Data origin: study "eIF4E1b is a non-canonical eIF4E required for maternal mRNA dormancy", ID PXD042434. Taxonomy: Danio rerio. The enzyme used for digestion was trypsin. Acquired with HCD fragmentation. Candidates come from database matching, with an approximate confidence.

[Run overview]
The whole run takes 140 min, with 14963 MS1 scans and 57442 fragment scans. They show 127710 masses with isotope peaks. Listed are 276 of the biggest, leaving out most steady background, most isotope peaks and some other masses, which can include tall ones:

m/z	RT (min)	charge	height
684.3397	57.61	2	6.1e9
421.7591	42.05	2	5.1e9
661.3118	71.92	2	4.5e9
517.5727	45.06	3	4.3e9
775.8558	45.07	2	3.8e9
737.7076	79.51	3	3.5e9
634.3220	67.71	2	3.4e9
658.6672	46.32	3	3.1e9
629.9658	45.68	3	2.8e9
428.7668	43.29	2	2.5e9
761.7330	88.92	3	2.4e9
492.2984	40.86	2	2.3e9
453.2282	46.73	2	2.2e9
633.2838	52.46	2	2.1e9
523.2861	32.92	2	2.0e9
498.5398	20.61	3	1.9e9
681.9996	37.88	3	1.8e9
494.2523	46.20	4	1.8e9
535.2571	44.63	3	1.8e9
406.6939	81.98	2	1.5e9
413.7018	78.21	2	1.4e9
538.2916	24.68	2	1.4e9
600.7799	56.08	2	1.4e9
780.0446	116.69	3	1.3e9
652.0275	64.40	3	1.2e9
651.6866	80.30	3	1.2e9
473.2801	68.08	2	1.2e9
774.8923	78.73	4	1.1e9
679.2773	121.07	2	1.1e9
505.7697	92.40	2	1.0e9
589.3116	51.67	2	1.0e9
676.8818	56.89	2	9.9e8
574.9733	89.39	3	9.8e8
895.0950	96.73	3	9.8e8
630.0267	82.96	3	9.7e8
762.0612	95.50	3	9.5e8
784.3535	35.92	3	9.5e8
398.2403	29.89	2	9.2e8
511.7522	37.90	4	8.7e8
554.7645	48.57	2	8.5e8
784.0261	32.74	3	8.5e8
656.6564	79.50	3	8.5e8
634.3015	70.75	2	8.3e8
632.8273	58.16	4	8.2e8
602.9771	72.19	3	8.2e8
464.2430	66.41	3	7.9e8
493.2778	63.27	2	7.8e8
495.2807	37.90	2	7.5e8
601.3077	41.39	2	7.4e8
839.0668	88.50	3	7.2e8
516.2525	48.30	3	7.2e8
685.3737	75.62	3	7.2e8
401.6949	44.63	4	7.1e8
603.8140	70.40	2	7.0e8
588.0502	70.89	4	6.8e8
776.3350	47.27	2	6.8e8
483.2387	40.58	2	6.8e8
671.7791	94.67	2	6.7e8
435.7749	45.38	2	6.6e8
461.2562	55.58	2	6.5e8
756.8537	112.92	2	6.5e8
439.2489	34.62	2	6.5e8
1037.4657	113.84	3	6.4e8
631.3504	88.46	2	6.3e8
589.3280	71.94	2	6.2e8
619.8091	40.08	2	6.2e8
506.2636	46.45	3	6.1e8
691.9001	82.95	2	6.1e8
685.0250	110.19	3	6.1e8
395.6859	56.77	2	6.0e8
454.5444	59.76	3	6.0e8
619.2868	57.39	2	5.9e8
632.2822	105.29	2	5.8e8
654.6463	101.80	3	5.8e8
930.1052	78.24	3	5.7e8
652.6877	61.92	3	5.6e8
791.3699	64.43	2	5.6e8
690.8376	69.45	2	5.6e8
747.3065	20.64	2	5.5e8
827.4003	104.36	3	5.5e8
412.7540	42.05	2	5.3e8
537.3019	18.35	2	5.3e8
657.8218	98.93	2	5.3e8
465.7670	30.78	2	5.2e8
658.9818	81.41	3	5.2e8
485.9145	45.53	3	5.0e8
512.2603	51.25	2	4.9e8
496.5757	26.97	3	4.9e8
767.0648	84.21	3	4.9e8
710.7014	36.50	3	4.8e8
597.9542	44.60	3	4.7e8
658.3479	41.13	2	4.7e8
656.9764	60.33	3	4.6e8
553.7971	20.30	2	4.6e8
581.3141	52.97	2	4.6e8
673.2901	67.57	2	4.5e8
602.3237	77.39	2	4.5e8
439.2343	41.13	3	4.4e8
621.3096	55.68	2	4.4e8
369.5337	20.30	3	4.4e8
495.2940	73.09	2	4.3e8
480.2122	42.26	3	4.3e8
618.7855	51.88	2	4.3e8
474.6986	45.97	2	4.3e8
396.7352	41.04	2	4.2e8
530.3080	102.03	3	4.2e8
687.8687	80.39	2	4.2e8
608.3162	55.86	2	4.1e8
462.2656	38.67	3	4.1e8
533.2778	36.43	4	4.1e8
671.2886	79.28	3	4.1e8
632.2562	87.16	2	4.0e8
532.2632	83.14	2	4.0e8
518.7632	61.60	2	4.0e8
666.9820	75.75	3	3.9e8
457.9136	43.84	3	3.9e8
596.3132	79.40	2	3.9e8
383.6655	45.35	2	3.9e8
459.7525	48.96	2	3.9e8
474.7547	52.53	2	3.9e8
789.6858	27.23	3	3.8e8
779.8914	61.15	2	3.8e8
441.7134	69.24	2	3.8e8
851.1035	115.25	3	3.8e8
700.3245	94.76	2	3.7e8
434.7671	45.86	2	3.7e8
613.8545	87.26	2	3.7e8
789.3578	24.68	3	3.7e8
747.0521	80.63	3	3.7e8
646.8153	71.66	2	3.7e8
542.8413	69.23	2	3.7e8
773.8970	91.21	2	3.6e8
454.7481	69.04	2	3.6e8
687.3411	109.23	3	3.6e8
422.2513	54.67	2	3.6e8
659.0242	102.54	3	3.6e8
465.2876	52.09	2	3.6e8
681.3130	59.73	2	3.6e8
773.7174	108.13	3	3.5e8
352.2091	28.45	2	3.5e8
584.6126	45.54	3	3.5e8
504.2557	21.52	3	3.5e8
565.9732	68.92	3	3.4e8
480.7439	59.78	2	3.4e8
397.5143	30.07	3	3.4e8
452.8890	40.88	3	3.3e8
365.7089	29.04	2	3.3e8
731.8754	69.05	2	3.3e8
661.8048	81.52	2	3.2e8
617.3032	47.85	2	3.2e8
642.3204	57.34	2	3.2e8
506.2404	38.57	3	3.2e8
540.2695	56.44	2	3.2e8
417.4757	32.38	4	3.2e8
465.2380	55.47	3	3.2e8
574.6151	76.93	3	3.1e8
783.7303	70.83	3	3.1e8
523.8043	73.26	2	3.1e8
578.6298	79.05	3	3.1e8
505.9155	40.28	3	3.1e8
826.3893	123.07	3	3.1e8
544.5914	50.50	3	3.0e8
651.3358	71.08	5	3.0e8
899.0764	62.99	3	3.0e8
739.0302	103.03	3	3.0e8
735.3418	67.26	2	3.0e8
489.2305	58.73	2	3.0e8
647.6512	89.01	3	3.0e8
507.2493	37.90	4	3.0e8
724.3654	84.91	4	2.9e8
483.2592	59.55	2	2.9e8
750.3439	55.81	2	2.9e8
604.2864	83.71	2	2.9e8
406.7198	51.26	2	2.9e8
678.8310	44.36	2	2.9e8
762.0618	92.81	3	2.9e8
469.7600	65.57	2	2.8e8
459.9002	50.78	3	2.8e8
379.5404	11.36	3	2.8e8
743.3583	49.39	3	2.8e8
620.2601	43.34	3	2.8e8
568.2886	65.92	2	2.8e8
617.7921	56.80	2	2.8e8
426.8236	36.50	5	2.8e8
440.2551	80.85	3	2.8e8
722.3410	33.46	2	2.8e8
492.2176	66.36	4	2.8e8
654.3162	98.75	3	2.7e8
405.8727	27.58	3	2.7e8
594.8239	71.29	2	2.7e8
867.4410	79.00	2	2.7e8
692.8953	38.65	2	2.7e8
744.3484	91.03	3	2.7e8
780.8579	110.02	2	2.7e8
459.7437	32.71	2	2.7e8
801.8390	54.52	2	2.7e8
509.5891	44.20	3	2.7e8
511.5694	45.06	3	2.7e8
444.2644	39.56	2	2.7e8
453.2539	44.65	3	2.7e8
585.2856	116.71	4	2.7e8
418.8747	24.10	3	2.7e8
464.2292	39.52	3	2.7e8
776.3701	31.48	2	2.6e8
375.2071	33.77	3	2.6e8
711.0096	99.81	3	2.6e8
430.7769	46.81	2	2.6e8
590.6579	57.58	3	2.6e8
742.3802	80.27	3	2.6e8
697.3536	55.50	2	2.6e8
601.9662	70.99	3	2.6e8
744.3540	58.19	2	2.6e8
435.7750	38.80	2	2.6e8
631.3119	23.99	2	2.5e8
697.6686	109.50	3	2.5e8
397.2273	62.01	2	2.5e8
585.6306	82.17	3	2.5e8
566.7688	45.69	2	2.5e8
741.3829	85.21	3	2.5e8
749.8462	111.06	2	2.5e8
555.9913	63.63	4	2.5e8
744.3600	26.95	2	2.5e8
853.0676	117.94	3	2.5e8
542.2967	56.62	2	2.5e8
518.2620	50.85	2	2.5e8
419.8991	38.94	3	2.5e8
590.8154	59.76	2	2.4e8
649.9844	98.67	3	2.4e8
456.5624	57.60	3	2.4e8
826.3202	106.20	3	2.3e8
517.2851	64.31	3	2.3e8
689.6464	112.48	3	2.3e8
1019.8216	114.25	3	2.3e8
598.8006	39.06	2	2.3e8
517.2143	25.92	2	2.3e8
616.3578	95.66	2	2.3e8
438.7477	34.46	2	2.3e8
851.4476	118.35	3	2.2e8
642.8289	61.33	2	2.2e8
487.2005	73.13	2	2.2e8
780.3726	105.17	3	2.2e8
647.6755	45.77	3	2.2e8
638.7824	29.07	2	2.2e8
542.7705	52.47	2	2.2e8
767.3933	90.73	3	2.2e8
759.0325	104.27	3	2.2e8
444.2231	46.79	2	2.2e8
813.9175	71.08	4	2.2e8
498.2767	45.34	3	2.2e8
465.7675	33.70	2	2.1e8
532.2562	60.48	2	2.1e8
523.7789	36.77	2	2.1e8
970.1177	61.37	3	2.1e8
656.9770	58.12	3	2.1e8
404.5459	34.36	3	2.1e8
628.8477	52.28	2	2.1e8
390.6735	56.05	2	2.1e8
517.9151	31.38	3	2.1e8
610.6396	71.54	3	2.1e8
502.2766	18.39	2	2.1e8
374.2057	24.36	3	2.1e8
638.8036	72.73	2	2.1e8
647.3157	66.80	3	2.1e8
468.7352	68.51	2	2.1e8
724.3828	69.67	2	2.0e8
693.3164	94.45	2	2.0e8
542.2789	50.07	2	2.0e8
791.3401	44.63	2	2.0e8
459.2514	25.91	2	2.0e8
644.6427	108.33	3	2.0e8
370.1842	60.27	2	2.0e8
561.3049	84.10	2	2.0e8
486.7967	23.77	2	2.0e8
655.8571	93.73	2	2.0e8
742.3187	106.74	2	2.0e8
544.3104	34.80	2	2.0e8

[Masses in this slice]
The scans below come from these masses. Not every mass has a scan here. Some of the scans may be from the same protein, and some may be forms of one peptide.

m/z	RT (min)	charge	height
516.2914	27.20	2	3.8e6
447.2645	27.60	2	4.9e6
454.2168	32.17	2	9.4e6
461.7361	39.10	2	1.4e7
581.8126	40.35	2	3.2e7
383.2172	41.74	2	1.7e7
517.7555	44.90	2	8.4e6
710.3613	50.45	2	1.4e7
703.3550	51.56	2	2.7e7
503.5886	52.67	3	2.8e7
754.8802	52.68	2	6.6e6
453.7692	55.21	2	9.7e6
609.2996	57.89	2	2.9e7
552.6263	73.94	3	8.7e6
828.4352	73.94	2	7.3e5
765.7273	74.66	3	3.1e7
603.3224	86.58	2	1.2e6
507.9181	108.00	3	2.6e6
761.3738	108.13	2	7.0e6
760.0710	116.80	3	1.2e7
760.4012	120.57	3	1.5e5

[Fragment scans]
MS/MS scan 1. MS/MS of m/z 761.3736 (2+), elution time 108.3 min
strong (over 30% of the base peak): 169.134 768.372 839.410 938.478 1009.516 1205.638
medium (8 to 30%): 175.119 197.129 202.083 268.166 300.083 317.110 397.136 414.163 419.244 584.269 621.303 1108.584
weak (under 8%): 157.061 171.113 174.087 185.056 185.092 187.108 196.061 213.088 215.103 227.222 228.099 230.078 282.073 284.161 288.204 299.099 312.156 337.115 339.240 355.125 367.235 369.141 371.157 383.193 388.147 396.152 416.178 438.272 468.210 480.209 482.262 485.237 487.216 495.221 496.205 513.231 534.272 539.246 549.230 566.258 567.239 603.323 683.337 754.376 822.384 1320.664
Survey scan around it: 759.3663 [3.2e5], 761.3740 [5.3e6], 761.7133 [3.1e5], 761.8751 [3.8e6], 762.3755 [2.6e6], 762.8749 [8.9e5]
Top hit: SNDPVAVAFSDMLR
Certainty: confident
Alternatives: n/a
From: Tropomodulin-2 isoform X1 (tmod2, A0AB32T8L0)
Peak labels:
* 169.13 = PV-CO internal
* 171.11 = VA internal
* 174.09 = a2+
* 175.12 = y1+
* 185.06 = b2-NH3+
* 185.09 = DP-CO internal
* 197.13 = PV internal
* 202.08 = b2+
* 213.09 = DP internal
* 230.08 = ND internal
* 268.17 = PVA internal
* 288.20 = y2+
* 299.10 = b3-H2O+
* 300.08 = b3-NH3+
* 312.16 = DPV internal
* 317.11 = b3+
* 367.24 = PVAV internal
* 383.19 = DPVA internal
* 396.15 = b4-H2O+
* 397.14 = b4-NH3+
* 414.16 = b4+
* 419.24 = y3+
* 438.27 = PVAVA internal
* 485.24 = a5+
* 495.22 = b5-H2O+
* 496.21 = b5-NH3+
* 513.23 = b5+
* 534.27 = y4+
* 566.26 = b6-H2O+
* 567.24 = b6-NH3+
* 584.27 = b6+
* 603.32 = y11++
* 621.30 = y5+
* 683.34 = b7+
* 754.38 = b8+
* 768.37 = y6+
* 822.38 = y7-NH3+
* 839.41 = y7+
* 938.48 = y8+
* 1009.52 = y9+
* 1108.58 = y10+
* 1205.64 = y11+
* 1320.66 = y12+

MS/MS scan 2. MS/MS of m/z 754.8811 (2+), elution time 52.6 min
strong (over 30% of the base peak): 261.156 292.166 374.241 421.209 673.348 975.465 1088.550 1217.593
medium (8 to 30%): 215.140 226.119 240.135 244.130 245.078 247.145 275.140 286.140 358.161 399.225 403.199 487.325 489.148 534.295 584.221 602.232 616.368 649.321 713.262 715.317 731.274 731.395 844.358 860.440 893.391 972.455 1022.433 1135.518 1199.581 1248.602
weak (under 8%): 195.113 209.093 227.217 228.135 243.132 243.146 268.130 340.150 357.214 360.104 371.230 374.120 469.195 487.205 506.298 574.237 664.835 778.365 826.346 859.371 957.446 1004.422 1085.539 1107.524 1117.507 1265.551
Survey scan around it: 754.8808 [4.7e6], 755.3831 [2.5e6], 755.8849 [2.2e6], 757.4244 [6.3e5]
Top hit: YKEIDEDEILNK
Certainty: confident
Alternatives: n/a
From: Tropomodulin-2 isoform X1 (tmod2, A0AB32T8L0)
Peak labels:
* 215.14 = EI-CO internal
* 228.14 = LN internal
* 243.13 = EI internal
* 243.15 = y2-H2O+
* 244.13 = y2-NH3+
* 245.08 = DE internal
* 261.16 = y2+
* 275.14 = b2-NH3+
* 292.17 = b2+
* 340.15 = EID-H2O internal
* 357.21 = y3-NH3+
* 358.16 = EID internal
* 360.10 = DED internal
* 371.23 = KEI internal
* 374.12 = EDE internal
* 374.24 = y3+
* 403.20 = b3-H2O+
* 421.21 = b3+
* 487.21 = EIDE internal
* 487.33 = y4+
* 489.15 = DEDE internal
* 506.30 = a4+
* 534.30 = b4+
* 616.37 = y5+
* 649.32 = b5+
* 664.84 = y11-NH3++
* 673.35 = y11++
* 731.40 = y6+
* 778.37 = b6+
* 860.44 = y7+
* 893.39 = b7+
* 957.45 = y8-H2O+
* 975.47 = y8+
* 1004.42 = b8-H2O+
* 1022.43 = b8+
* 1088.55 = y9+
* 1107.52 = a9+
* 1117.51 = b9-H2O+
* 1135.52 = b9+
* 1199.58 = y10-H2O+
* 1217.59 = y10+
* 1248.60 = b10+

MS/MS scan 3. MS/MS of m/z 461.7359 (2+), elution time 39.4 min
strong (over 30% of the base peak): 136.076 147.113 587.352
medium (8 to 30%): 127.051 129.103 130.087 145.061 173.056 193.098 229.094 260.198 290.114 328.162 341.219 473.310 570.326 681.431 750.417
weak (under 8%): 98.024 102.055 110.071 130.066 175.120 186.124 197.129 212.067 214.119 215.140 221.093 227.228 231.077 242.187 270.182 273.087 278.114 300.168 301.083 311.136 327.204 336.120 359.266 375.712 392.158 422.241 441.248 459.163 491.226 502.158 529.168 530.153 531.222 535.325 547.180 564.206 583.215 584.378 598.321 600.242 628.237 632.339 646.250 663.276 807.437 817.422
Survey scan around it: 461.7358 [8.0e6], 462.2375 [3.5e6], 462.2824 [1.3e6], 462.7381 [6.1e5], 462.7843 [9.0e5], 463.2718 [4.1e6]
Top hit: DGYNNVIK
Certainty: confident
Alternatives: n/a
From: Tropomodulin-2 isoform X1 (tmod2, A0AB32T8L0)
Peak labels:
* 129.10 = y1-H2O+
* 130.09 = y1-NH3+
* 136.08 = Y immonium
* 145.06 = a2+
* 147.11 = y1+
* 173.06 = b2+
* 186.12 = NV-CO internal
* 193.10 = GY-CO internal
* 214.12 = NV internal
* 221.09 = GY internal
* 229.09 = NN internal
* 242.19 = y2-H2O+
* 260.20 = y2+
* 278.11 = YN internal
* 327.20 = NVI internal
* 328.16 = NNV internal
* 336.12 = b3+
* 359.27 = y3+
* 375.71 = y6++
* 392.16 = YNN internal
* 441.25 = NNVI internal
* 473.31 = y4+
* 491.23 = YNNV internal
* 547.18 = b5-NH3+
* 564.21 = b5+
* 570.33 = y5-NH3+
* 587.35 = y5+
* 646.25 = b6-NH3+
* 663.28 = b6+
* 750.42 = y6+
* 807.44 = y7+

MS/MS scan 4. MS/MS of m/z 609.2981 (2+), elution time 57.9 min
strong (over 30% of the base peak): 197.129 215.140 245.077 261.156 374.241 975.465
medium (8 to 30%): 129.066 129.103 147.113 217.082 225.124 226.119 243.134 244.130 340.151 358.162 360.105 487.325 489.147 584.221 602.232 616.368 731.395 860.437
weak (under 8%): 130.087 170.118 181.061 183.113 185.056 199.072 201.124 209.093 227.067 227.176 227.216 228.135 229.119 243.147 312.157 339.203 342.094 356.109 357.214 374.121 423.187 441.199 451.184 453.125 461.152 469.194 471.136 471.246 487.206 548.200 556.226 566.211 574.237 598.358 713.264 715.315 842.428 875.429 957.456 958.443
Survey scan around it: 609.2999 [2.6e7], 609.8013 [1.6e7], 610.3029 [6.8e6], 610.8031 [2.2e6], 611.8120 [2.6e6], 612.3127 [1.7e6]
Against scan 2, the neutral mass is about 291.17 Da lighter. Recurring here: that scan's y2+, y3+, y4+, y5+, y6+, y7+ and y8+. Moved by the same mass: that scan's b4+ to 243.13 (b2+ here), b5+ to 358.16 (b3+ here), b6+ to 487.21 (b4+ here), b7+ to 602.23 (b5+ here).
Top hit: EIDEDEILNK
Certainty: confident
Alternatives: n/a
From: Tropomodulin-2 isoform X1 (tmod2, A0AB32T8L0)
Peak labels:
* 129.10 = y1-H2O+
* 130.09 = y1-NH3+
* 147.11 = y1+
* 201.12 = ID-CO internal
* 215.14 = a2+
* 217.08 = DE-CO internal
* 225.12 = b2-H2O+
* 227.07 = DE-H2O internal
* 227.18 = IL internal
* 228.14 = LN internal
* 229.12 = ID internal
* 243.13 = b2+
* 243.15 = y2-H2O+
* 244.13 = y2-NH3+
* 245.08 = DE internal
* 261.16 = y2+
* 340.15 = b3-H2O+
* 342.09 = DED-H2O internal
* 356.11 = EDE-H2O internal
* 357.21 = y3-NH3+
* 358.16 = b3+
* 360.11 = DED internal
* 374.12 = EDE internal
* 374.24 = y3+
* 469.19 = b4-H2O+
* 471.25 = DEIL internal
* 487.21 = b4+
* 487.33 = y4+
* 489.15 = DEDE internal
* 574.24 = a5+
* 584.22 = b5-H2O+
* 598.36 = y5-H2O+
* 602.23 = b5+
* 616.37 = y5+
* 713.26 = b6-H2O+
* 731.40 = y6+
* 842.43 = y7-H2O+
* 860.44 = y7+
* 958.44 = y8-NH3+
* 975.47 = y8+

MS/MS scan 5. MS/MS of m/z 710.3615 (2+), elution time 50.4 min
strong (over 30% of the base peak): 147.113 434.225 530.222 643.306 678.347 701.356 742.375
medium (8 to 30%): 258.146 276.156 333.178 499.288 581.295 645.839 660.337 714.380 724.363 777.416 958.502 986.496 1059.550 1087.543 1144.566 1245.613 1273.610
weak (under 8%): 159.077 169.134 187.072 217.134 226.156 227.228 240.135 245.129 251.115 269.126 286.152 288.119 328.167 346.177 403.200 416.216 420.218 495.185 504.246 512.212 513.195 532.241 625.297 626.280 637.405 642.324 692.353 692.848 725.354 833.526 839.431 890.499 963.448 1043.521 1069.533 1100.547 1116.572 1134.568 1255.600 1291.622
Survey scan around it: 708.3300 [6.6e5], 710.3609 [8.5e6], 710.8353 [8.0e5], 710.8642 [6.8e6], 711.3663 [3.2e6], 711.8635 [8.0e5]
Top hit: EREDIVPFTGEK
Certainty: confident
Alternatives: n/a
From: Tropomodulin-2 isoform X1 (tmod2, A0AB32T8L0)
Peak labels:
* 147.11 = y1+
* 159.08 = TG internal
* 187.07 = GE internal
* 217.13 = PF-CO internal
* 245.13 = PF internal
* 258.15 = y2-H2O+
* 269.13 = b2-NH3+
* 276.16 = y2+
* 286.15 = b2+
* 288.12 = TGE internal
* 328.17 = PFT-H2O internal
* 333.18 = y3+
* 346.18 = PFT internal
* 403.20 = PFTG internal
* 416.22 = y4-H2O+
* 420.22 = b7++
* 434.23 = y4+
* 512.21 = b4-H2O+
* 513.20 = b4-NH3+
* 530.22 = b4+
* 532.24 = PFTGE internal
* 581.30 = y5+
* 625.30 = b5-H2O+
* 626.28 = b5-NH3+
* 643.31 = b5+
* 645.84 = y11++
* 660.34 = y6-H2O+
* 678.35 = y6+
* 701.36 = precursor-H2O++
* 714.38 = a6+
* 724.36 = b6-H2O+
* 725.35 = b6-NH3+
* 742.38 = b6+
* 777.42 = y7+
* 839.43 = b7+
* 890.50 = y8+
* 958.50 = a8+
* 986.50 = b8+
* 1059.55 = a9+
* 1069.53 = b9-H2O+
* 1087.54 = b9+
* 1116.57 = a10+
* 1134.57 = y10+
* 1144.57 = b10+
* 1245.61 = a11+
* 1255.60 = b11-H2O+
* 1273.61 = b11+

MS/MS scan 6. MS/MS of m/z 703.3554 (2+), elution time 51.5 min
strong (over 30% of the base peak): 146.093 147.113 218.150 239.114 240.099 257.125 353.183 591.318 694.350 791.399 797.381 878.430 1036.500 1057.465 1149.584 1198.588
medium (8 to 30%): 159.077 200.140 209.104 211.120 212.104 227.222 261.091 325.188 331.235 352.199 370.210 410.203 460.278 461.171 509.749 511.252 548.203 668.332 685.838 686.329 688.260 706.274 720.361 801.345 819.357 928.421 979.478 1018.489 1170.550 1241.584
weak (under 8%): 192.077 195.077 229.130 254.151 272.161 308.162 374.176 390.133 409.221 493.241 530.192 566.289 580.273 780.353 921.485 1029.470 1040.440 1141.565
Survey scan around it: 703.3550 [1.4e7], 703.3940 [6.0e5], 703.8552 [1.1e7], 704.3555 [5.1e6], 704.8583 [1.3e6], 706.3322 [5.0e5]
Top hit: QQLGTSAEMEIAK
Certainty: confident
Alternatives: n/a
From: Tropomodulin-2 isoform X1 (tmod2, A0AB32T8L0)
Peak labels:
* 147.11 = y1+
* 159.08 = GT internal
* 200.14 = y2-H2O+
* 218.15 = y2+
* 229.13 = a2+
* 239.11 = b2-H2O+
* 240.10 = b2-NH3+
* 254.15 = LGT-H2O internal
* 257.13 = b2+
* 261.09 = EM internal
* 272.16 = LGT internal
* 331.24 = y3+
* 352.20 = b3-H2O+
* 353.18 = b3-NH3+
* 370.21 = b3+
* 374.18 = MEI internal
* 390.13 = EME internal
* 409.22 = b4-H2O+
* 410.20 = b4-NH3+
* 460.28 = y4+
* 461.17 = AEME internal
* 509.75 = y10-H2O++
* 511.25 = b5-NH3+
* 566.29 = y11-H2O++
* 591.32 = y5+
* 668.33 = b7-H2O+
* 694.35 = precursor-H2O++
* 720.36 = y6+
* 791.40 = y7+
* 797.38 = b8-H2O+
* 878.43 = y8+
* 928.42 = b9-H2O+
* 979.48 = y9+
* 1018.49 = y10-H2O+
* 1036.50 = y10+
* 1057.47 = b10-H2O+
* 1149.58 = y11+
* 1170.55 = b11-H2O+
* 1241.58 = b12-H2O+

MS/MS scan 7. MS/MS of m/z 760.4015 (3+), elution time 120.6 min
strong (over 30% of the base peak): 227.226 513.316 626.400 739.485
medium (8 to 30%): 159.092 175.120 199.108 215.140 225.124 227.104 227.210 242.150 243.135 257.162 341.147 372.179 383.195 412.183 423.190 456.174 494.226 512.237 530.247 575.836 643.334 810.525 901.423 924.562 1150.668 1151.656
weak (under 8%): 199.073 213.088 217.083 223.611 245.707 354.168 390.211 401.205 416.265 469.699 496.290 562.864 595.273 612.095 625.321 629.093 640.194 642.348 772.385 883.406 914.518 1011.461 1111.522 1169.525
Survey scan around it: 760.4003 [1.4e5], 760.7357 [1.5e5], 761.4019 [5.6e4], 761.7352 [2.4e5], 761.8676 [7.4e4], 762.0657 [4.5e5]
Top hit: Q[Deamidated]LESALEEIDPENALLPAGLR
Certainty: confident
Alternatives: n/a
From: Tropomodulin-2 isoform X1 (tmod2, A0AB32T8L0)
Peak labels:
* 175.12 = y1+
* 199.07 = ES-H2O internal
* 199.11 = PE-CO internal
* 213.09 = DP internal
* 215.14 = a2+
* 217.08 = ES internal
* 225.12 = b2-H2O+
* 227.10 = PE internal
* 242.15 = AGL internal
* 243.14 = b2+
* 257.16 = y5++
* 341.15 = PEN internal
* 354.17 = b3-H2O+
* 372.18 = b3+
* 401.21 = LESA internal
* 412.18 = PENA internal
* 416.27 = y4+
* 456.17 = DPEN internal
* 496.29 = y5-NH3+
* 512.24 = b5-H2O+
* 513.32 = y5+
* 530.25 = b5+
* 575.84 = y11++
* 625.32 = b6-H2O+
* 626.40 = y6+
* 643.33 = b6+
* 739.49 = y7+
* 772.39 = b7+
* 810.53 = y8+
* 883.41 = b8-H2O+
* 901.42 = b8+
* 924.56 = y9+
* 1111.52 = b10-H2O+
* 1150.67 = y11+

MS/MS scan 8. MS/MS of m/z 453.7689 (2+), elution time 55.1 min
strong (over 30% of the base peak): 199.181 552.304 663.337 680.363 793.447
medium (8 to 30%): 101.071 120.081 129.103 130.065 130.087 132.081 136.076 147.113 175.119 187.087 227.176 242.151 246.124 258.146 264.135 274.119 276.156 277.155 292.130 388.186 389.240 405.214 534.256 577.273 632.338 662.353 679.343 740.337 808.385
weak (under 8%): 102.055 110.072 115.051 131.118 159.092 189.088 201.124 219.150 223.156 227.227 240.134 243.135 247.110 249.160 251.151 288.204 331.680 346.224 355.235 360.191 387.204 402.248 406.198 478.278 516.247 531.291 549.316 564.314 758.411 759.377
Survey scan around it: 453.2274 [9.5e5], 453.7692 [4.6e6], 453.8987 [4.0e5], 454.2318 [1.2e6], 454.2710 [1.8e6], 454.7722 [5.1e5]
Top hit: LLQYLEK
Certainty: confident
Alternatives: n/a
From: Tropomodulin-2 isoform X1 (tmod2, A0AB32T8L0)
Peak labels:
* 101.07 = Q immonium
* 102.06 = E immonium
* 129.10 = y1-H2O+
* 130.09 = y1-NH3+
* 136.08 = Y immonium
* 147.11 = y1+
* 199.18 = a2+
* 227.18 = b2+
* 242.15 = LQ internal
* 243.14 = LE internal
* 249.16 = YL-CO internal
* 258.15 = y2-H2O+
* 264.14 = QY-CO internal
* 276.16 = y2+
* 277.16 = YL internal
* 292.13 = QY internal
* 331.68 = y5-H2O++
* 355.24 = b3+
* 388.19 = YLE-H2O internal
* 389.24 = y3+
* 405.21 = LQY internal
* 406.20 = YLE internal
* 534.26 = QYLE internal
* 552.30 = y4+
* 662.35 = y5-H2O+
* 663.34 = y5-NH3+
* 680.36 = y5+
* 793.45 = y6+

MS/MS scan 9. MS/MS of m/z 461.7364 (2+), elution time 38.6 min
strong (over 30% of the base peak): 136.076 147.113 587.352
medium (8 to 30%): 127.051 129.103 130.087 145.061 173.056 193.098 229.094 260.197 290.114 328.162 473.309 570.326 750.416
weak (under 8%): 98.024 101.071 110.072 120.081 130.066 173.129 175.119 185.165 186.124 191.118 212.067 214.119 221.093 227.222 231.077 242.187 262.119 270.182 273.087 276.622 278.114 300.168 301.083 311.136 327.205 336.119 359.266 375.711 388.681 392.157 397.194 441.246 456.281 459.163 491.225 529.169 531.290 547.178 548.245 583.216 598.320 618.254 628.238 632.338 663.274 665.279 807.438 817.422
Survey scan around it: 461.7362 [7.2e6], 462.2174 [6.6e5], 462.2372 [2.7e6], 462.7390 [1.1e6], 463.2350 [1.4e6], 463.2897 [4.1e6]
The same precursor as scan 3. The peaks in common include that scan's y1+, y2+, y3+, y4+, y5+, y6+, y6++ and y7+.
Top hit: DGYNNVIK
Certainty: confident
Alternatives: n/a
From: Tropomodulin-2 isoform X1 (tmod2, A0AB32T8L0)
Peak labels:
* 129.10 = y1-H2O+
* 130.09 = y1-NH3+
* 136.08 = Y immonium
* 145.06 = a2+
* 147.11 = y1+
* 173.06 = b2+
* 186.12 = NV-CO internal
* 193.10 = GY-CO internal
* 214.12 = NV internal
* 221.09 = GY internal
* 229.09 = NN internal
* 242.19 = y2-H2O+
* 260.20 = y2+
* 278.11 = YN internal
* 327.21 = NVI internal
* 328.16 = NNV internal
* 336.12 = b3+
* 359.27 = y3+
* 375.71 = y6++
* 392.16 = YNN internal
* 441.25 = NNVI internal
* 456.28 = y4-NH3+
* 473.31 = y4+
* 491.23 = YNNV internal
* 547.18 = b5-NH3+
* 570.33 = y5-NH3+
* 587.35 = y5+
* 663.27 = b6+
* 750.42 = y6+
* 807.44 = y7+

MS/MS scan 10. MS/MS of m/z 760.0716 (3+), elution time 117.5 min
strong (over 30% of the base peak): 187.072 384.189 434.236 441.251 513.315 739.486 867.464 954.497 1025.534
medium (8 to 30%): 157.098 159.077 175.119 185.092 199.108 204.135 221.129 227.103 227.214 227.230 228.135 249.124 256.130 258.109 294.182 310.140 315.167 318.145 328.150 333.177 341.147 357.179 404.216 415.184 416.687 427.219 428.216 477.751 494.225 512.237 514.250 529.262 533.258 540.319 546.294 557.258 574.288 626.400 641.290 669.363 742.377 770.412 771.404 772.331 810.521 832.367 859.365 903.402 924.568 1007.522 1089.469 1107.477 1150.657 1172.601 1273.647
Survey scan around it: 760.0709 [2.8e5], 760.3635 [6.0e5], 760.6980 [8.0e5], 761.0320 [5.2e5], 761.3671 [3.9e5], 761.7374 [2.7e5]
Relative to scan 7, the neutral mass is about 0.99 Da lighter. The peaks in common include scan 7's y1+, y5+, y6+, y7+, y8+, y9+ and y11+. Moved by the same mass: scan 7's b5+ to 529.26.
Top hit: QLESALEEIDPENALLPAGLR
Certainty: fairly confident
Alternatives: n/a
From: Tropomodulin-2 isoform X1 (tmod2, A0AB32T8L0)
Peak labels:
* 175.12 = y1+
* 341.15 = PEN internal
* 428.22 = ENAL internal
* 512.24 = b5-NH3+
* 513.32 = y5+
* 529.26 = b5+
* 626.40 = y6+
* 739.49 = y7+
* 810.52 = y8+
* 924.57 = y9+
* 1150.66 = y11+

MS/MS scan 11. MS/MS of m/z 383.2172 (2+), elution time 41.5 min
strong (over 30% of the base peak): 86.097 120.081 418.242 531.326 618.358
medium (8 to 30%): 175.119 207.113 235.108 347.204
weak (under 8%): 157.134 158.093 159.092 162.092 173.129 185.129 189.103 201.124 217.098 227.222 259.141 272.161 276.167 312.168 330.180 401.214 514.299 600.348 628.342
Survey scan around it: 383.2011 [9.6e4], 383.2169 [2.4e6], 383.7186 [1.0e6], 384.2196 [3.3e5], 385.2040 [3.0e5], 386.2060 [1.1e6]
Top hit: FSLAATR
Certainty: fairly confident
Alternatives: n/a
From: Tropomodulin-2 isoform X1 (tmod2, A0AB32T8L0)
Peak labels:
* 86.10 = L/I immonium
* 120.08 = F immonium
* 157.13 = LA-CO internal
* 158.09 = y1-NH3+
* 173.13 = SL-CO internal
* 175.12 = y1+
* 185.13 = LA internal
* 201.12 = SL internal
* 207.11 = a2+
* 217.10 = b2-H2O+
* 235.11 = b2+
* 259.14 = y2-NH3+
* 272.16 = SLA internal
* 276.17 = y2+
* 330.18 = b3-H2O+
* 347.20 = y3+
* 418.24 = y4+
* 514.30 = y5-NH3+
* 531.33 = y5+
* 600.35 = y6-H2O+
* 618.36 = y6+

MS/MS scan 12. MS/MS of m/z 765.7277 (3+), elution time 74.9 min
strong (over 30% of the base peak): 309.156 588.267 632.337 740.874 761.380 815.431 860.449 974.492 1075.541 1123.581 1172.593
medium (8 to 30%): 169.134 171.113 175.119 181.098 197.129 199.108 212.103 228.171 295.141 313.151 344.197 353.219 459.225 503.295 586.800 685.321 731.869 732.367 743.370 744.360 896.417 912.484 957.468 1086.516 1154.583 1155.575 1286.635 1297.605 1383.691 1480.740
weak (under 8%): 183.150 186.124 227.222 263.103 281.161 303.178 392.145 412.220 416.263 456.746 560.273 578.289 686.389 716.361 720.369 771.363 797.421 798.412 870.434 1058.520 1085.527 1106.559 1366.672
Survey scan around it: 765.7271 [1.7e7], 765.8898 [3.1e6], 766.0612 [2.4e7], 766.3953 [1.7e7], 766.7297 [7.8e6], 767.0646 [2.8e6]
Top hit: VKPVFDEPPNPTNVEESLQR
Certainty: confident
Alternatives: n/a
From: Tropomodulin-2 isoform X1 (tmod2, A0AB32T8L0)
Peak labels:
* 169.13 = PV-CO internal
* 171.11 = PT-CO internal
* 175.12 = y1+
* 181.10 = PT-H2O internal
* 197.13 = PV internal
* 199.11 = PT internal
* 212.10 = PN internal
* 228.17 = b2+
* 263.10 = FD internal
* 295.14 = NPT-H2O internal
* 303.18 = y2+
* 309.16 = PPN internal
* 313.15 = NPT internal
* 344.20 = PVF internal
* 392.15 = FDE internal
* 412.22 = PTNV internal
* 416.26 = y3+
* 456.75 = b8++
* 459.23 = PVFD internal
* 503.30 = y4+
* 578.29 = y10-NH3++
* 586.80 = y10++
* 588.27 = PVFDE internal
* 632.34 = y5+
* 685.32 = PVFDEP internal
* 686.39 = b6+
* 731.87 = y13-H2O++
* 732.37 = y13-NH3++
* 740.87 = y13++
* 743.37 = y6-H2O+
* 744.36 = y6-NH3+
* 761.38 = y6+
* 797.42 = b7-H2O+
* 798.41 = b7-NH3+
* 815.43 = b7+
* 860.45 = y7+
* 912.48 = b8+
* 957.47 = y8-NH3+
* 974.49 = y8+
* 1058.52 = y9-NH3+
* 1075.54 = y9+
* 1106.56 = b10-NH3+
* 1123.58 = b10+
* 1154.58 = y10-H2O+
* 1155.58 = y10-NH3+
* 1172.59 = y10+
* 1286.64 = y11+
* 1366.67 = y12-NH3+
* 1383.69 = y12+
* 1480.74 = y13+

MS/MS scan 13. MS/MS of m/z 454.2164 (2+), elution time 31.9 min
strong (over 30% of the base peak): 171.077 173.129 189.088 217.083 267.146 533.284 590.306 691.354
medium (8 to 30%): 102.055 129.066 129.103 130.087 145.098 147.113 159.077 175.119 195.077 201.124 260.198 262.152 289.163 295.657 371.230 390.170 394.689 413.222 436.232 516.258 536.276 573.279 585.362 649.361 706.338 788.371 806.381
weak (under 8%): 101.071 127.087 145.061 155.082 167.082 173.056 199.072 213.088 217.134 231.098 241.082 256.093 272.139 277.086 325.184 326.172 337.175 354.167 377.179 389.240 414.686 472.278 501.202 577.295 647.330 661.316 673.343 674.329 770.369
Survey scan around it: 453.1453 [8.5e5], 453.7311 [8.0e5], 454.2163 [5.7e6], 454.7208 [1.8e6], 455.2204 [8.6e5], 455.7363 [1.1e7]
Top hit: TDTGPFNR
Certainty: confident
Alternatives: n/a
From: Tropomodulin-2 isoform X1 (tmod2, A0AB32T8L0)
Peak labels:
* 127.09 = GP-CO internal
* 155.08 = GP internal
* 159.08 = TG internal
* 175.12 = y1+
* 189.09 = a2+
* 199.07 = b2-H2O+
* 217.08 = b2+
* 267.15 = y4++
* 272.14 = y2-NH3+
* 289.16 = y2+
* 295.66 = y5++
* 337.18 = y6-H2O++
* 394.69 = y7-H2O++
* 436.23 = y3+
* 516.26 = y4-NH3+
* 533.28 = y4+
* 573.28 = y5-NH3+
* 590.31 = y5+
* 673.34 = y6-H2O+
* 674.33 = y6-NH3+
* 691.35 = y6+
* 788.37 = y7-H2O+
* 806.38 = y7+

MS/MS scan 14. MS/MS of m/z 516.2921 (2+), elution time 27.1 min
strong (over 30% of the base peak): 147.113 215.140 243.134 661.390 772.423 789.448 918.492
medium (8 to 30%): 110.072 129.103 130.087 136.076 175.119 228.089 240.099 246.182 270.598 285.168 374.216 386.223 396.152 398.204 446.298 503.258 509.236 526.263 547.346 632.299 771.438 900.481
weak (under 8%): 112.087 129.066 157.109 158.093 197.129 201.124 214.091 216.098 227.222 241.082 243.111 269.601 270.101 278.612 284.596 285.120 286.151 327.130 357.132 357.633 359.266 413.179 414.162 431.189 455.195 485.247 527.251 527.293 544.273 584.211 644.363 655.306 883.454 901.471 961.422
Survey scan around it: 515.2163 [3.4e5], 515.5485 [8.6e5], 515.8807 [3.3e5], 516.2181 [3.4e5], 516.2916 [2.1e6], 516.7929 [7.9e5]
Top hit: LEQNTSIVK
Certainty: confident
Alternatives: n/a
From: Tropomodulin-2 isoform X1 (tmod2, A0AB32T8L0)
Peak labels:
* 129.10 = y1-H2O+
* 130.09 = y1-NH3+
* 147.11 = y1+
* 201.12 = SI internal
* 215.14 = a2+
* 216.10 = NT internal
* 243.11 = QN internal
* 243.13 = b2+
* 246.18 = y2+
* 359.27 = y3+
* 386.22 = y7-H2O++
* 431.19 = QNTS internal
* 446.30 = y4+
* 547.35 = y5+
* 644.36 = y6-NH3+
* 655.31 = b6-H2O+
* 661.39 = y6+
* 771.44 = y7-H2O+
* 772.42 = y7-NH3+
* 789.45 = y7+
* 900.48 = y8-H2O+
* 901.47 = y8-NH3+
* 918.49 = y8+

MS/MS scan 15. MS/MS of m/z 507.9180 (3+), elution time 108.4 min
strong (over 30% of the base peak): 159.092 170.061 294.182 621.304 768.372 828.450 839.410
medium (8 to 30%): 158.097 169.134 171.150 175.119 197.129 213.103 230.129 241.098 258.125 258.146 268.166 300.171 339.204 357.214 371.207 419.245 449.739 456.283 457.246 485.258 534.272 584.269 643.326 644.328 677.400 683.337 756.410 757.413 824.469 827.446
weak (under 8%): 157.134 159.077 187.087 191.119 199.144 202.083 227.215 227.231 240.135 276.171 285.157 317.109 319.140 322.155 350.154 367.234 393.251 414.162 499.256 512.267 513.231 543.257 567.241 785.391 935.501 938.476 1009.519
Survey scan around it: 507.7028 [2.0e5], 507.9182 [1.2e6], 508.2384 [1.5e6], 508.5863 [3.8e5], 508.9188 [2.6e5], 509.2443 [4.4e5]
Same neutral mass as scan 1, in a different charge state and at about the same time. The peaks in common include that scan's y1+, y3+, y4+, y5+, y6+, y7+, y8+ and y9+.
Top hit: SNDPVAVAFSDMLR
Certainty: confident
Alternatives: n/a
From: Tropomodulin-2 isoform X1 (tmod2, A0AB32T8L0)
Peak labels:
* 175.12 = y1+
* 202.08 = b2+
* 268.17 = PVA internal
* 317.11 = b3+
* 367.23 = PVAV internal
* 414.16 = b4+
* 419.25 = y3+
* 513.23 = b5+
* 534.27 = y4+
* 567.24 = b6-NH3+
* 584.27 = b6+
* 621.30 = y5+
* 683.34 = b7+
* 768.37 = y6+
* 839.41 = y7+
* 938.48 = y8+
* 1009.52 = y9+
Likely co-fragmented peptide: WALWYFK, charge 2, m/z 507.27; its peaks: b2+ 258.13, y2+ 294.18, b3+ 371.21, y3+ 457.25, y4+ 643.33, y5+ 756.41, y6+ 827.45

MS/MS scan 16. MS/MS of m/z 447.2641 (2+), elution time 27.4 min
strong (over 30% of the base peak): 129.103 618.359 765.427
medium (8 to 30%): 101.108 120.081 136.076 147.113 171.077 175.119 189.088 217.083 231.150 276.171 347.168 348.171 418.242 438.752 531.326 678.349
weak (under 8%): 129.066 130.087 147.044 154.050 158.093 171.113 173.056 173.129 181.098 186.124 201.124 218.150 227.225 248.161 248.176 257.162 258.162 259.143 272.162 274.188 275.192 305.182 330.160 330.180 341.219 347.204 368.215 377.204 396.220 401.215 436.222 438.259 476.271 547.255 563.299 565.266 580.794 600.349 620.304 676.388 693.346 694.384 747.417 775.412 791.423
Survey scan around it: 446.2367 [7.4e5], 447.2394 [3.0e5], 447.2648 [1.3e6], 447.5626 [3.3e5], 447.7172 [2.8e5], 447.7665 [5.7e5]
Compared with scan 11, this peptide measures about 128.09 Da heavier. Shared peaks include scan 11's y1+, y3+, y4+ and y5+.
Top hit: KFSLAATR
Certainty: confident
Alternatives: n/a
From: Tropomodulin-2 isoform X1 (tmod2, A0AB32T8L0)
Peak labels:
* 101.11 = a1+
* 120.08 = F immonium
* 158.09 = y1-NH3+
* 173.13 = SL-CO internal
* 175.12 = y1+
* 201.12 = SL internal
* 248.18 = a2+
* 257.16 = y5-H2O++
* 258.16 = b2-H2O+
* 259.14 = b2-NH3+
* 272.16 = SLA internal
* 276.17 = b2+
* 330.18 = y3-NH3+
* 347.20 = y3+
* 401.22 = y4-NH3+
* 418.24 = y4+
* 438.26 = precursor-H2O++
* 438.75 = precursor-NH3++
* 531.33 = y5+
* 600.35 = b6-H2O+
* 618.36 = b6+
* 747.42 = y7-H2O+
* 765.43 = y7+

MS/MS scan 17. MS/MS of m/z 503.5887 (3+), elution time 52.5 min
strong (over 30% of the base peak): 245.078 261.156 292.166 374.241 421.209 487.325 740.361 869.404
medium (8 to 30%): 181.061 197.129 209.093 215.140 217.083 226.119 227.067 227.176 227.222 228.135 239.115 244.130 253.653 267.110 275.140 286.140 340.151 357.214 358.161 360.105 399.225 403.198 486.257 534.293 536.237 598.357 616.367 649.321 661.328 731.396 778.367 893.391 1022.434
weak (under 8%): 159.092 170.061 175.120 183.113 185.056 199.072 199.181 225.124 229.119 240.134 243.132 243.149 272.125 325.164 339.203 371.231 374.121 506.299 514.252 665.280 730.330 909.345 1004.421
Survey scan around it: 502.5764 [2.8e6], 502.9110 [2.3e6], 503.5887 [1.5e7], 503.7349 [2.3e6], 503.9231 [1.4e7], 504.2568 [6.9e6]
The same neutral mass as scan 2, at another charge and at about the same time. Shared peaks include scan 2's b6+, b7+, b8+, y2+, y3+, y4+, y5+ and y6+.
Top hit: YKEIDEDEILNK
Certainty: confident
Alternatives: n/a
From: Tropomodulin-2 isoform X1 (tmod2, A0AB32T8L0)
Peak labels:
* 199.18 = IL-CO internal
* 217.08 = DE-CO internal
* 227.07 = DE-H2O internal
* 227.18 = IL internal
* 228.14 = LN internal
* 229.12 = ID internal
* 244.13 = y2-NH3+
* 245.08 = DE internal
* 261.16 = y2+
* 275.14 = b2-NH3+
* 292.17 = b2+
* 325.16 = b5++
* 340.15 = EID-H2O internal
* 357.21 = y3-NH3+
* 358.16 = EID internal
* 360.11 = DED internal
* 371.23 = KEI internal
* 374.12 = EDE internal
* 374.24 = y3+
* 403.20 = b3-H2O+
* 421.21 = b3+
* 486.26 = KEID internal
* 487.33 = y4+
* 506.30 = a4+
* 534.29 = b4+
* 598.36 = y5-H2O+
* 616.37 = y5+
* 649.32 = b5+
* 731.40 = y6+
* 778.37 = b6+
* 893.39 = b7+
* 1004.42 = b8-H2O+
* 1022.43 = b8+

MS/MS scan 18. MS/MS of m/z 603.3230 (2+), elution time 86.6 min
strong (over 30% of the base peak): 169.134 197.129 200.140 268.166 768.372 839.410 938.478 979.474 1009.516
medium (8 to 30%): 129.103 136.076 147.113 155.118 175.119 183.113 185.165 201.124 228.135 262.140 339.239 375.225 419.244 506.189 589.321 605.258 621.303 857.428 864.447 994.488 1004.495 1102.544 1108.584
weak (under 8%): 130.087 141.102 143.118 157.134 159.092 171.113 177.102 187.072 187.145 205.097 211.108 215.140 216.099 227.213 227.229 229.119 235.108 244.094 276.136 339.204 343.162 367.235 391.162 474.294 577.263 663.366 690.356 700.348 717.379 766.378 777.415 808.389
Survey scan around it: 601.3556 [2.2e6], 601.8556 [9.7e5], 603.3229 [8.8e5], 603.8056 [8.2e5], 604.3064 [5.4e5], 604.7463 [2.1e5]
Relative to scan 15, this peptide measures about 316.10 Da lighter. Shared peaks include scan 15's y1+, y3+, y5+, y6+, y7+, y8+ and y9+. Shifted by that mass: that scan's b5+ to 197.13 (b2+ here), b6+ to 268.17 (b3+ here), b7+ to 367.24 (b4+ here).
Top hit: PVAVAFSDMLR
Certainty: confident
Alternatives: n/a
From: Tropomodulin-2 isoform X1 (tmod2, A0AB32T8L0)
Peak labels:
* 143.12 = VA-CO internal
* 169.13 = a2+
* 171.11 = VA internal
* 175.12 = y1+
* 197.13 = b2+
* 235.11 = FS internal
* 268.17 = b3+
* 339.24 = a4+
* 367.24 = b4+
* 419.24 = y3+
* 621.30 = y5+
* 768.37 = y6+
* 839.41 = y7+
* 938.48 = y8+
* 1009.52 = y9+
* 1108.58 = y10+

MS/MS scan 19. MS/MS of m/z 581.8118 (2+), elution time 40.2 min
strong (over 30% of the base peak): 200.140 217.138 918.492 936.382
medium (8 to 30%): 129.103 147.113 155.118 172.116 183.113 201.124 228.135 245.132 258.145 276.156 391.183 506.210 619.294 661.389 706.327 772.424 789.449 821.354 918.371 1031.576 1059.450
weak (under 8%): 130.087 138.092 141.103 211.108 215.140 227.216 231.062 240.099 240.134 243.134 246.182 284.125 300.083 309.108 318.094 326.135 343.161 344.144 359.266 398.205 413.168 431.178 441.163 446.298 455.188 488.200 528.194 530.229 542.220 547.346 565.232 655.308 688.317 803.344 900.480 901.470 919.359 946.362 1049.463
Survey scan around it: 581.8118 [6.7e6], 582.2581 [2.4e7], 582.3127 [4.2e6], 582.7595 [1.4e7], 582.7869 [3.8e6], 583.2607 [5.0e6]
Against scan 14, the neutral mass is about 131.04 Da heavier. Recurring here: scan 14's y1+, y2+, y3+, y4+, y5+, y6+, y7+ and y8+.
Top hit: MLEQNTSIVK
Certainty: confident
Alternatives: n/a
From: Tropomodulin-2 isoform X1 (tmod2, A0AB32T8L0)
Peak labels:
* 129.10 = y1-H2O+
* 130.09 = y1-NH3+
* 147.11 = y1+
* 217.14 = a2+
* 245.13 = b2+
* 246.18 = y2+
* 359.27 = y3+
* 446.30 = y4+
* 547.35 = y5+
* 661.39 = y6+
* 772.42 = y7-NH3+
* 789.45 = y7+
* 900.48 = y8-H2O+
* 901.47 = y8-NH3+
* 918.49 = y8+
* 1031.58 = y9+
Likely co-fragmented peptide: NLDDSIDDEK, charge 2, m/z 582.26; its peaks: b2+ 228.14, y2+ 276.16, b3+ 343.16, y3+ 391.18, y4+ 506.21, y5+ 619.29, y6+ 706.33, y7+ 821.35, y8+ 936.38, y9+ 1049.46

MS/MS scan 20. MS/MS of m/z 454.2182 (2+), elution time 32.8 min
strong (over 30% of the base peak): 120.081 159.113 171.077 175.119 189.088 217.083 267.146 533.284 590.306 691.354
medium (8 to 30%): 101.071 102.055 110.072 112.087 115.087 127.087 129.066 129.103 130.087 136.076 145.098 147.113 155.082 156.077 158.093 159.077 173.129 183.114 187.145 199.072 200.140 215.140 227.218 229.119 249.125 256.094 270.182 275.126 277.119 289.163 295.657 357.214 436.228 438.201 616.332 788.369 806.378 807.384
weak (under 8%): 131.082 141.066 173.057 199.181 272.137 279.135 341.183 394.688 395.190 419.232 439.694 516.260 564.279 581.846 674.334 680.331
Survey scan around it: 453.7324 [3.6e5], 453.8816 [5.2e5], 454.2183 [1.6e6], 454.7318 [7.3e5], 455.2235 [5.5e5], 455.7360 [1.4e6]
The same precursor as scan 13. Shared peaks include scan 13's y2+, y3+, y4+, y4++, y5+, y5++, y6+ and y7+.
Top hit: TDTGPFNR
Certainty: confident
Alternatives: n/a
From: Tropomodulin-2 isoform X1 (tmod2, A0AB32T8L0)
Peak labels:
* 112.09 = R-NH3 immonium
* 120.08 = F immonium
* 127.09 = GP-CO internal
* 131.08 = TG-CO internal
* 141.07 = TG-H2O internal
* 155.08 = GP internal
* 158.09 = y1-NH3+
* 159.08 = TG internal
* 175.12 = y1+
* 189.09 = a2+
* 199.07 = b2-H2O+
* 217.08 = b2+
* 267.15 = y4++
* 272.14 = y2-NH3+
* 289.16 = y2+
* 295.66 = y5++
* 394.69 = y7-H2O++
* 436.23 = y3+
* 516.26 = y4-NH3+
* 533.28 = y4+
* 590.31 = y5+
* 691.35 = y6+
* 788.37 = y7-H2O+
* 806.38 = y7+

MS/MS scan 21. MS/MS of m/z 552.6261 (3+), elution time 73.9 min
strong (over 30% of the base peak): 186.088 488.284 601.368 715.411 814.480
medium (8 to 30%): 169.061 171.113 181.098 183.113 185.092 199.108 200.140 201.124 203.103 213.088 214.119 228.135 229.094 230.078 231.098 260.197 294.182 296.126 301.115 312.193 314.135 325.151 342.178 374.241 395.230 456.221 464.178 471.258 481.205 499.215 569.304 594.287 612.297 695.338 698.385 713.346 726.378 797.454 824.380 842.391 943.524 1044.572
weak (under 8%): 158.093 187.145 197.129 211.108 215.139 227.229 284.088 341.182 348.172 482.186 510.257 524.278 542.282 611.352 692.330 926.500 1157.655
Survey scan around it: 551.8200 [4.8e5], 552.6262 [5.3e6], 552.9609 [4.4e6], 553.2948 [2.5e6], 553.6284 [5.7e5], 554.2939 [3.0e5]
Top hit: ANDPTLTEVNLNNIK
Certainty: confident
Alternatives: n/a
From: Tropomodulin-2 isoform X1 (tmod2, A0AB32T8L0)
Peak labels:
* 158.09 = a2+
* 169.06 = b2-NH3+
* 171.11 = PT-CO internal
* 181.10 = PT-H2O internal
* 185.09 = DP-CO internal
* 186.09 = b2+
* 187.15 = TL-CO internal
* 197.13 = TL-H2O internal
* 199.11 = PT internal
* 200.14 = NL-CO internal
* 203.10 = TE-CO internal
* 213.09 = DP internal
* 214.12 = VN internal
* 215.14 = TL internal
* 228.14 = NL internal
* 229.09 = NN internal
* 230.08 = ND internal
* 231.10 = TE internal
* 260.20 = y2+
* 284.09 = b3-NH3+
* 294.18 = PTL-H2O internal
* 296.13 = DPT-H2O internal
* 301.12 = b3+
* 312.19 = PTL internal
* 314.14 = DPT internal
* 342.18 = NLN internal
* 374.24 = y3+
* 456.22 = NLNN internal
* 471.26 = y4-NH3+
* 481.21 = b5-H2O+
* 482.19 = b5-NH3+
* 488.28 = y4+
* 499.22 = b5+
* 542.28 = PTLTE internal
* 594.29 = b6-H2O+
* 601.37 = y5+
* 612.30 = b6+
* 695.34 = b7-H2O+
* 698.39 = y6-NH3+
* 713.35 = b7+
* 715.41 = y6+
* 797.45 = y7-NH3+
* 814.48 = y7+
* 824.38 = b8-H2O+
* 842.39 = b8+
* 926.50 = y8-NH3+
* 943.52 = y8+
* 1044.57 = y9+
* 1157.66 = y10+

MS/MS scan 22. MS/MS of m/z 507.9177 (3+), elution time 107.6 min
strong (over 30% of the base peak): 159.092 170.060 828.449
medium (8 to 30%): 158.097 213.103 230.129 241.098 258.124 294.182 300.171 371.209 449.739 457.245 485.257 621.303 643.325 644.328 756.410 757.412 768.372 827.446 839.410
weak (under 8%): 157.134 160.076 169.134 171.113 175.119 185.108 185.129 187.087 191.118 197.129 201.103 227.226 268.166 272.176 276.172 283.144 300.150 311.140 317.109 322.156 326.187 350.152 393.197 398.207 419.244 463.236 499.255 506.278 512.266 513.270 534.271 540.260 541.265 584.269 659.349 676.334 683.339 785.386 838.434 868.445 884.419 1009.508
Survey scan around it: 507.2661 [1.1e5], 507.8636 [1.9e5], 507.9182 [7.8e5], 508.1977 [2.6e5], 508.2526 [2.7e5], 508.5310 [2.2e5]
The same precursor as scan 15. The peaks in common include scan 15's b7+, y1+, y3+, y4+, y5+, y6+, y7+ and y9+.
Top hit: SNDPVAVAFSDMLR
Certainty: fairly confident
Alternatives: n/a
From: Tropomodulin-2 isoform X1 (tmod2, A0AB32T8L0)
Peak labels:
* 175.12 = y1+
* 317.11 = b3+
* 419.24 = y3+
* 534.27 = y4+
* 584.27 = b6+
* 621.30 = y5+
* 683.34 = b7+
* 768.37 = y6+
* 839.41 = y7+
* 884.42 = b9-NH3+
* 1009.51 = y9+
Likely co-fragmented peptide: WALWYFK, charge 2, m/z 507.27; its peaks: b2+ 258.12, y2+ 294.18, b3+ 371.21, y3+ 457.25, y4+ 643.33, y5+ 756.41, y6+ 827.45

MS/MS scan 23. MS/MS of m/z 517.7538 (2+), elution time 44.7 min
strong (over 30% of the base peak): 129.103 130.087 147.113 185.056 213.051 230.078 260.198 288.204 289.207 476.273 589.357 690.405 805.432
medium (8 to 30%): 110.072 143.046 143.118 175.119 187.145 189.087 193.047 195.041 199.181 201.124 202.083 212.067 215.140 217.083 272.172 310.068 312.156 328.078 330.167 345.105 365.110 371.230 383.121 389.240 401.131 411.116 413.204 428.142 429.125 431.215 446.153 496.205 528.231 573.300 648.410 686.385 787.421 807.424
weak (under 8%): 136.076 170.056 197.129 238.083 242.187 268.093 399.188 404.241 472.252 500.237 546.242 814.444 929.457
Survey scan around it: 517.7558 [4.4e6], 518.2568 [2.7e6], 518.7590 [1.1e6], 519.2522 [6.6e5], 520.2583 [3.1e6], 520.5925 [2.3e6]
Top hit: DNDTLSEIK
Certainty: confident
Alternatives: n/a
From: Tropomodulin-2 isoform X1 (tmod2, A0AB32T8L0)
Peak labels:
* 129.10 = y1-H2O+
* 130.09 = y1-NH3+
* 147.11 = y1+
* 187.15 = TL-CO internal
* 189.09 = DT-CO internal
* 197.13 = TL-H2O internal
* 201.12 = LS internal
* 202.08 = a2+
* 212.07 = b2-H2O+
* 213.05 = b2-NH3+
* 215.14 = TL internal
* 217.08 = DT internal
* 230.08 = b2+
* 242.19 = y2-H2O+
* 260.20 = y2+
* 312.16 = DTL-H2O internal
* 328.08 = b3-NH3+
* 330.17 = DTL internal
* 345.11 = b3+
* 371.23 = y3-H2O+
* 389.24 = y3+
* 428.14 = b4-H2O+
* 429.13 = b4-NH3+
* 431.22 = TLSE internal
* 446.15 = b4+
* 476.27 = y4+
* 589.36 = y5+
* 690.41 = y6+
* 787.42 = y7-H2O+
* 805.43 = y7+

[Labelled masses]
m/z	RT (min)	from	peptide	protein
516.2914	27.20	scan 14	LEQNTSIVK	tmod2
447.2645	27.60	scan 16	KFSLAATR	tmod2
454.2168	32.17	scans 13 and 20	TDTGPFNR	tmod2
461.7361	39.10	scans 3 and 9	DGYNNVIK	tmod2
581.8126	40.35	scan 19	MLEQNTSIVK	tmod2
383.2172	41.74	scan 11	FSLAATR	tmod2
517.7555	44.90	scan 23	DNDTLSEIK	tmod2
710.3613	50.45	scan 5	EREDIVPFTGEK	tmod2
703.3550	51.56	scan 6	QQLGTSAEMEIAK	tmod2
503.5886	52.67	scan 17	YKEIDEDEILNK	tmod2
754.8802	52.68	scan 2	YKEIDEDEILNK	tmod2
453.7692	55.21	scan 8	LLQYLEK	tmod2
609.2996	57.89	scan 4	EIDEDEILNK	tmod2
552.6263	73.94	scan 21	ANDPTLTEVNLNNIK	tmod2
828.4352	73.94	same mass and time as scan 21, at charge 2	ANDPTLTEVNLNNIK	tmod2
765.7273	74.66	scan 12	VKPVFDEPPNPTNVEESLQR	tmod2
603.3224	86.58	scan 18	PVAVAFSDMLR	tmod2
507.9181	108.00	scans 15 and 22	SNDPVAVAFSDMLR	tmod2
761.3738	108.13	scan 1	SNDPVAVAFSDMLR	tmod2
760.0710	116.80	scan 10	QLESALEEIDPENALLPAGLR	tmod2
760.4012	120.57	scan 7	Q[Deamidated]LESALEEIDPENALLPAGLR	tmod2

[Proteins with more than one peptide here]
- Scans 1, 2, 3, 4, 5, 6, 7, 8, 9, 10, 11, 12, 13, 14, 15, 16, 17, 18, 19, 20, 21, 22 and 23: 17 peptides of Tropomodulin-2 isoform X1 (tmod2, A0AB32T8L0). These scans cover residues 12-23, 31-51, 59-66, 69-75, 82-93, 155-162, 166-185, 188-202, 224-245, 274-282 and 288-310 of its 354 residues.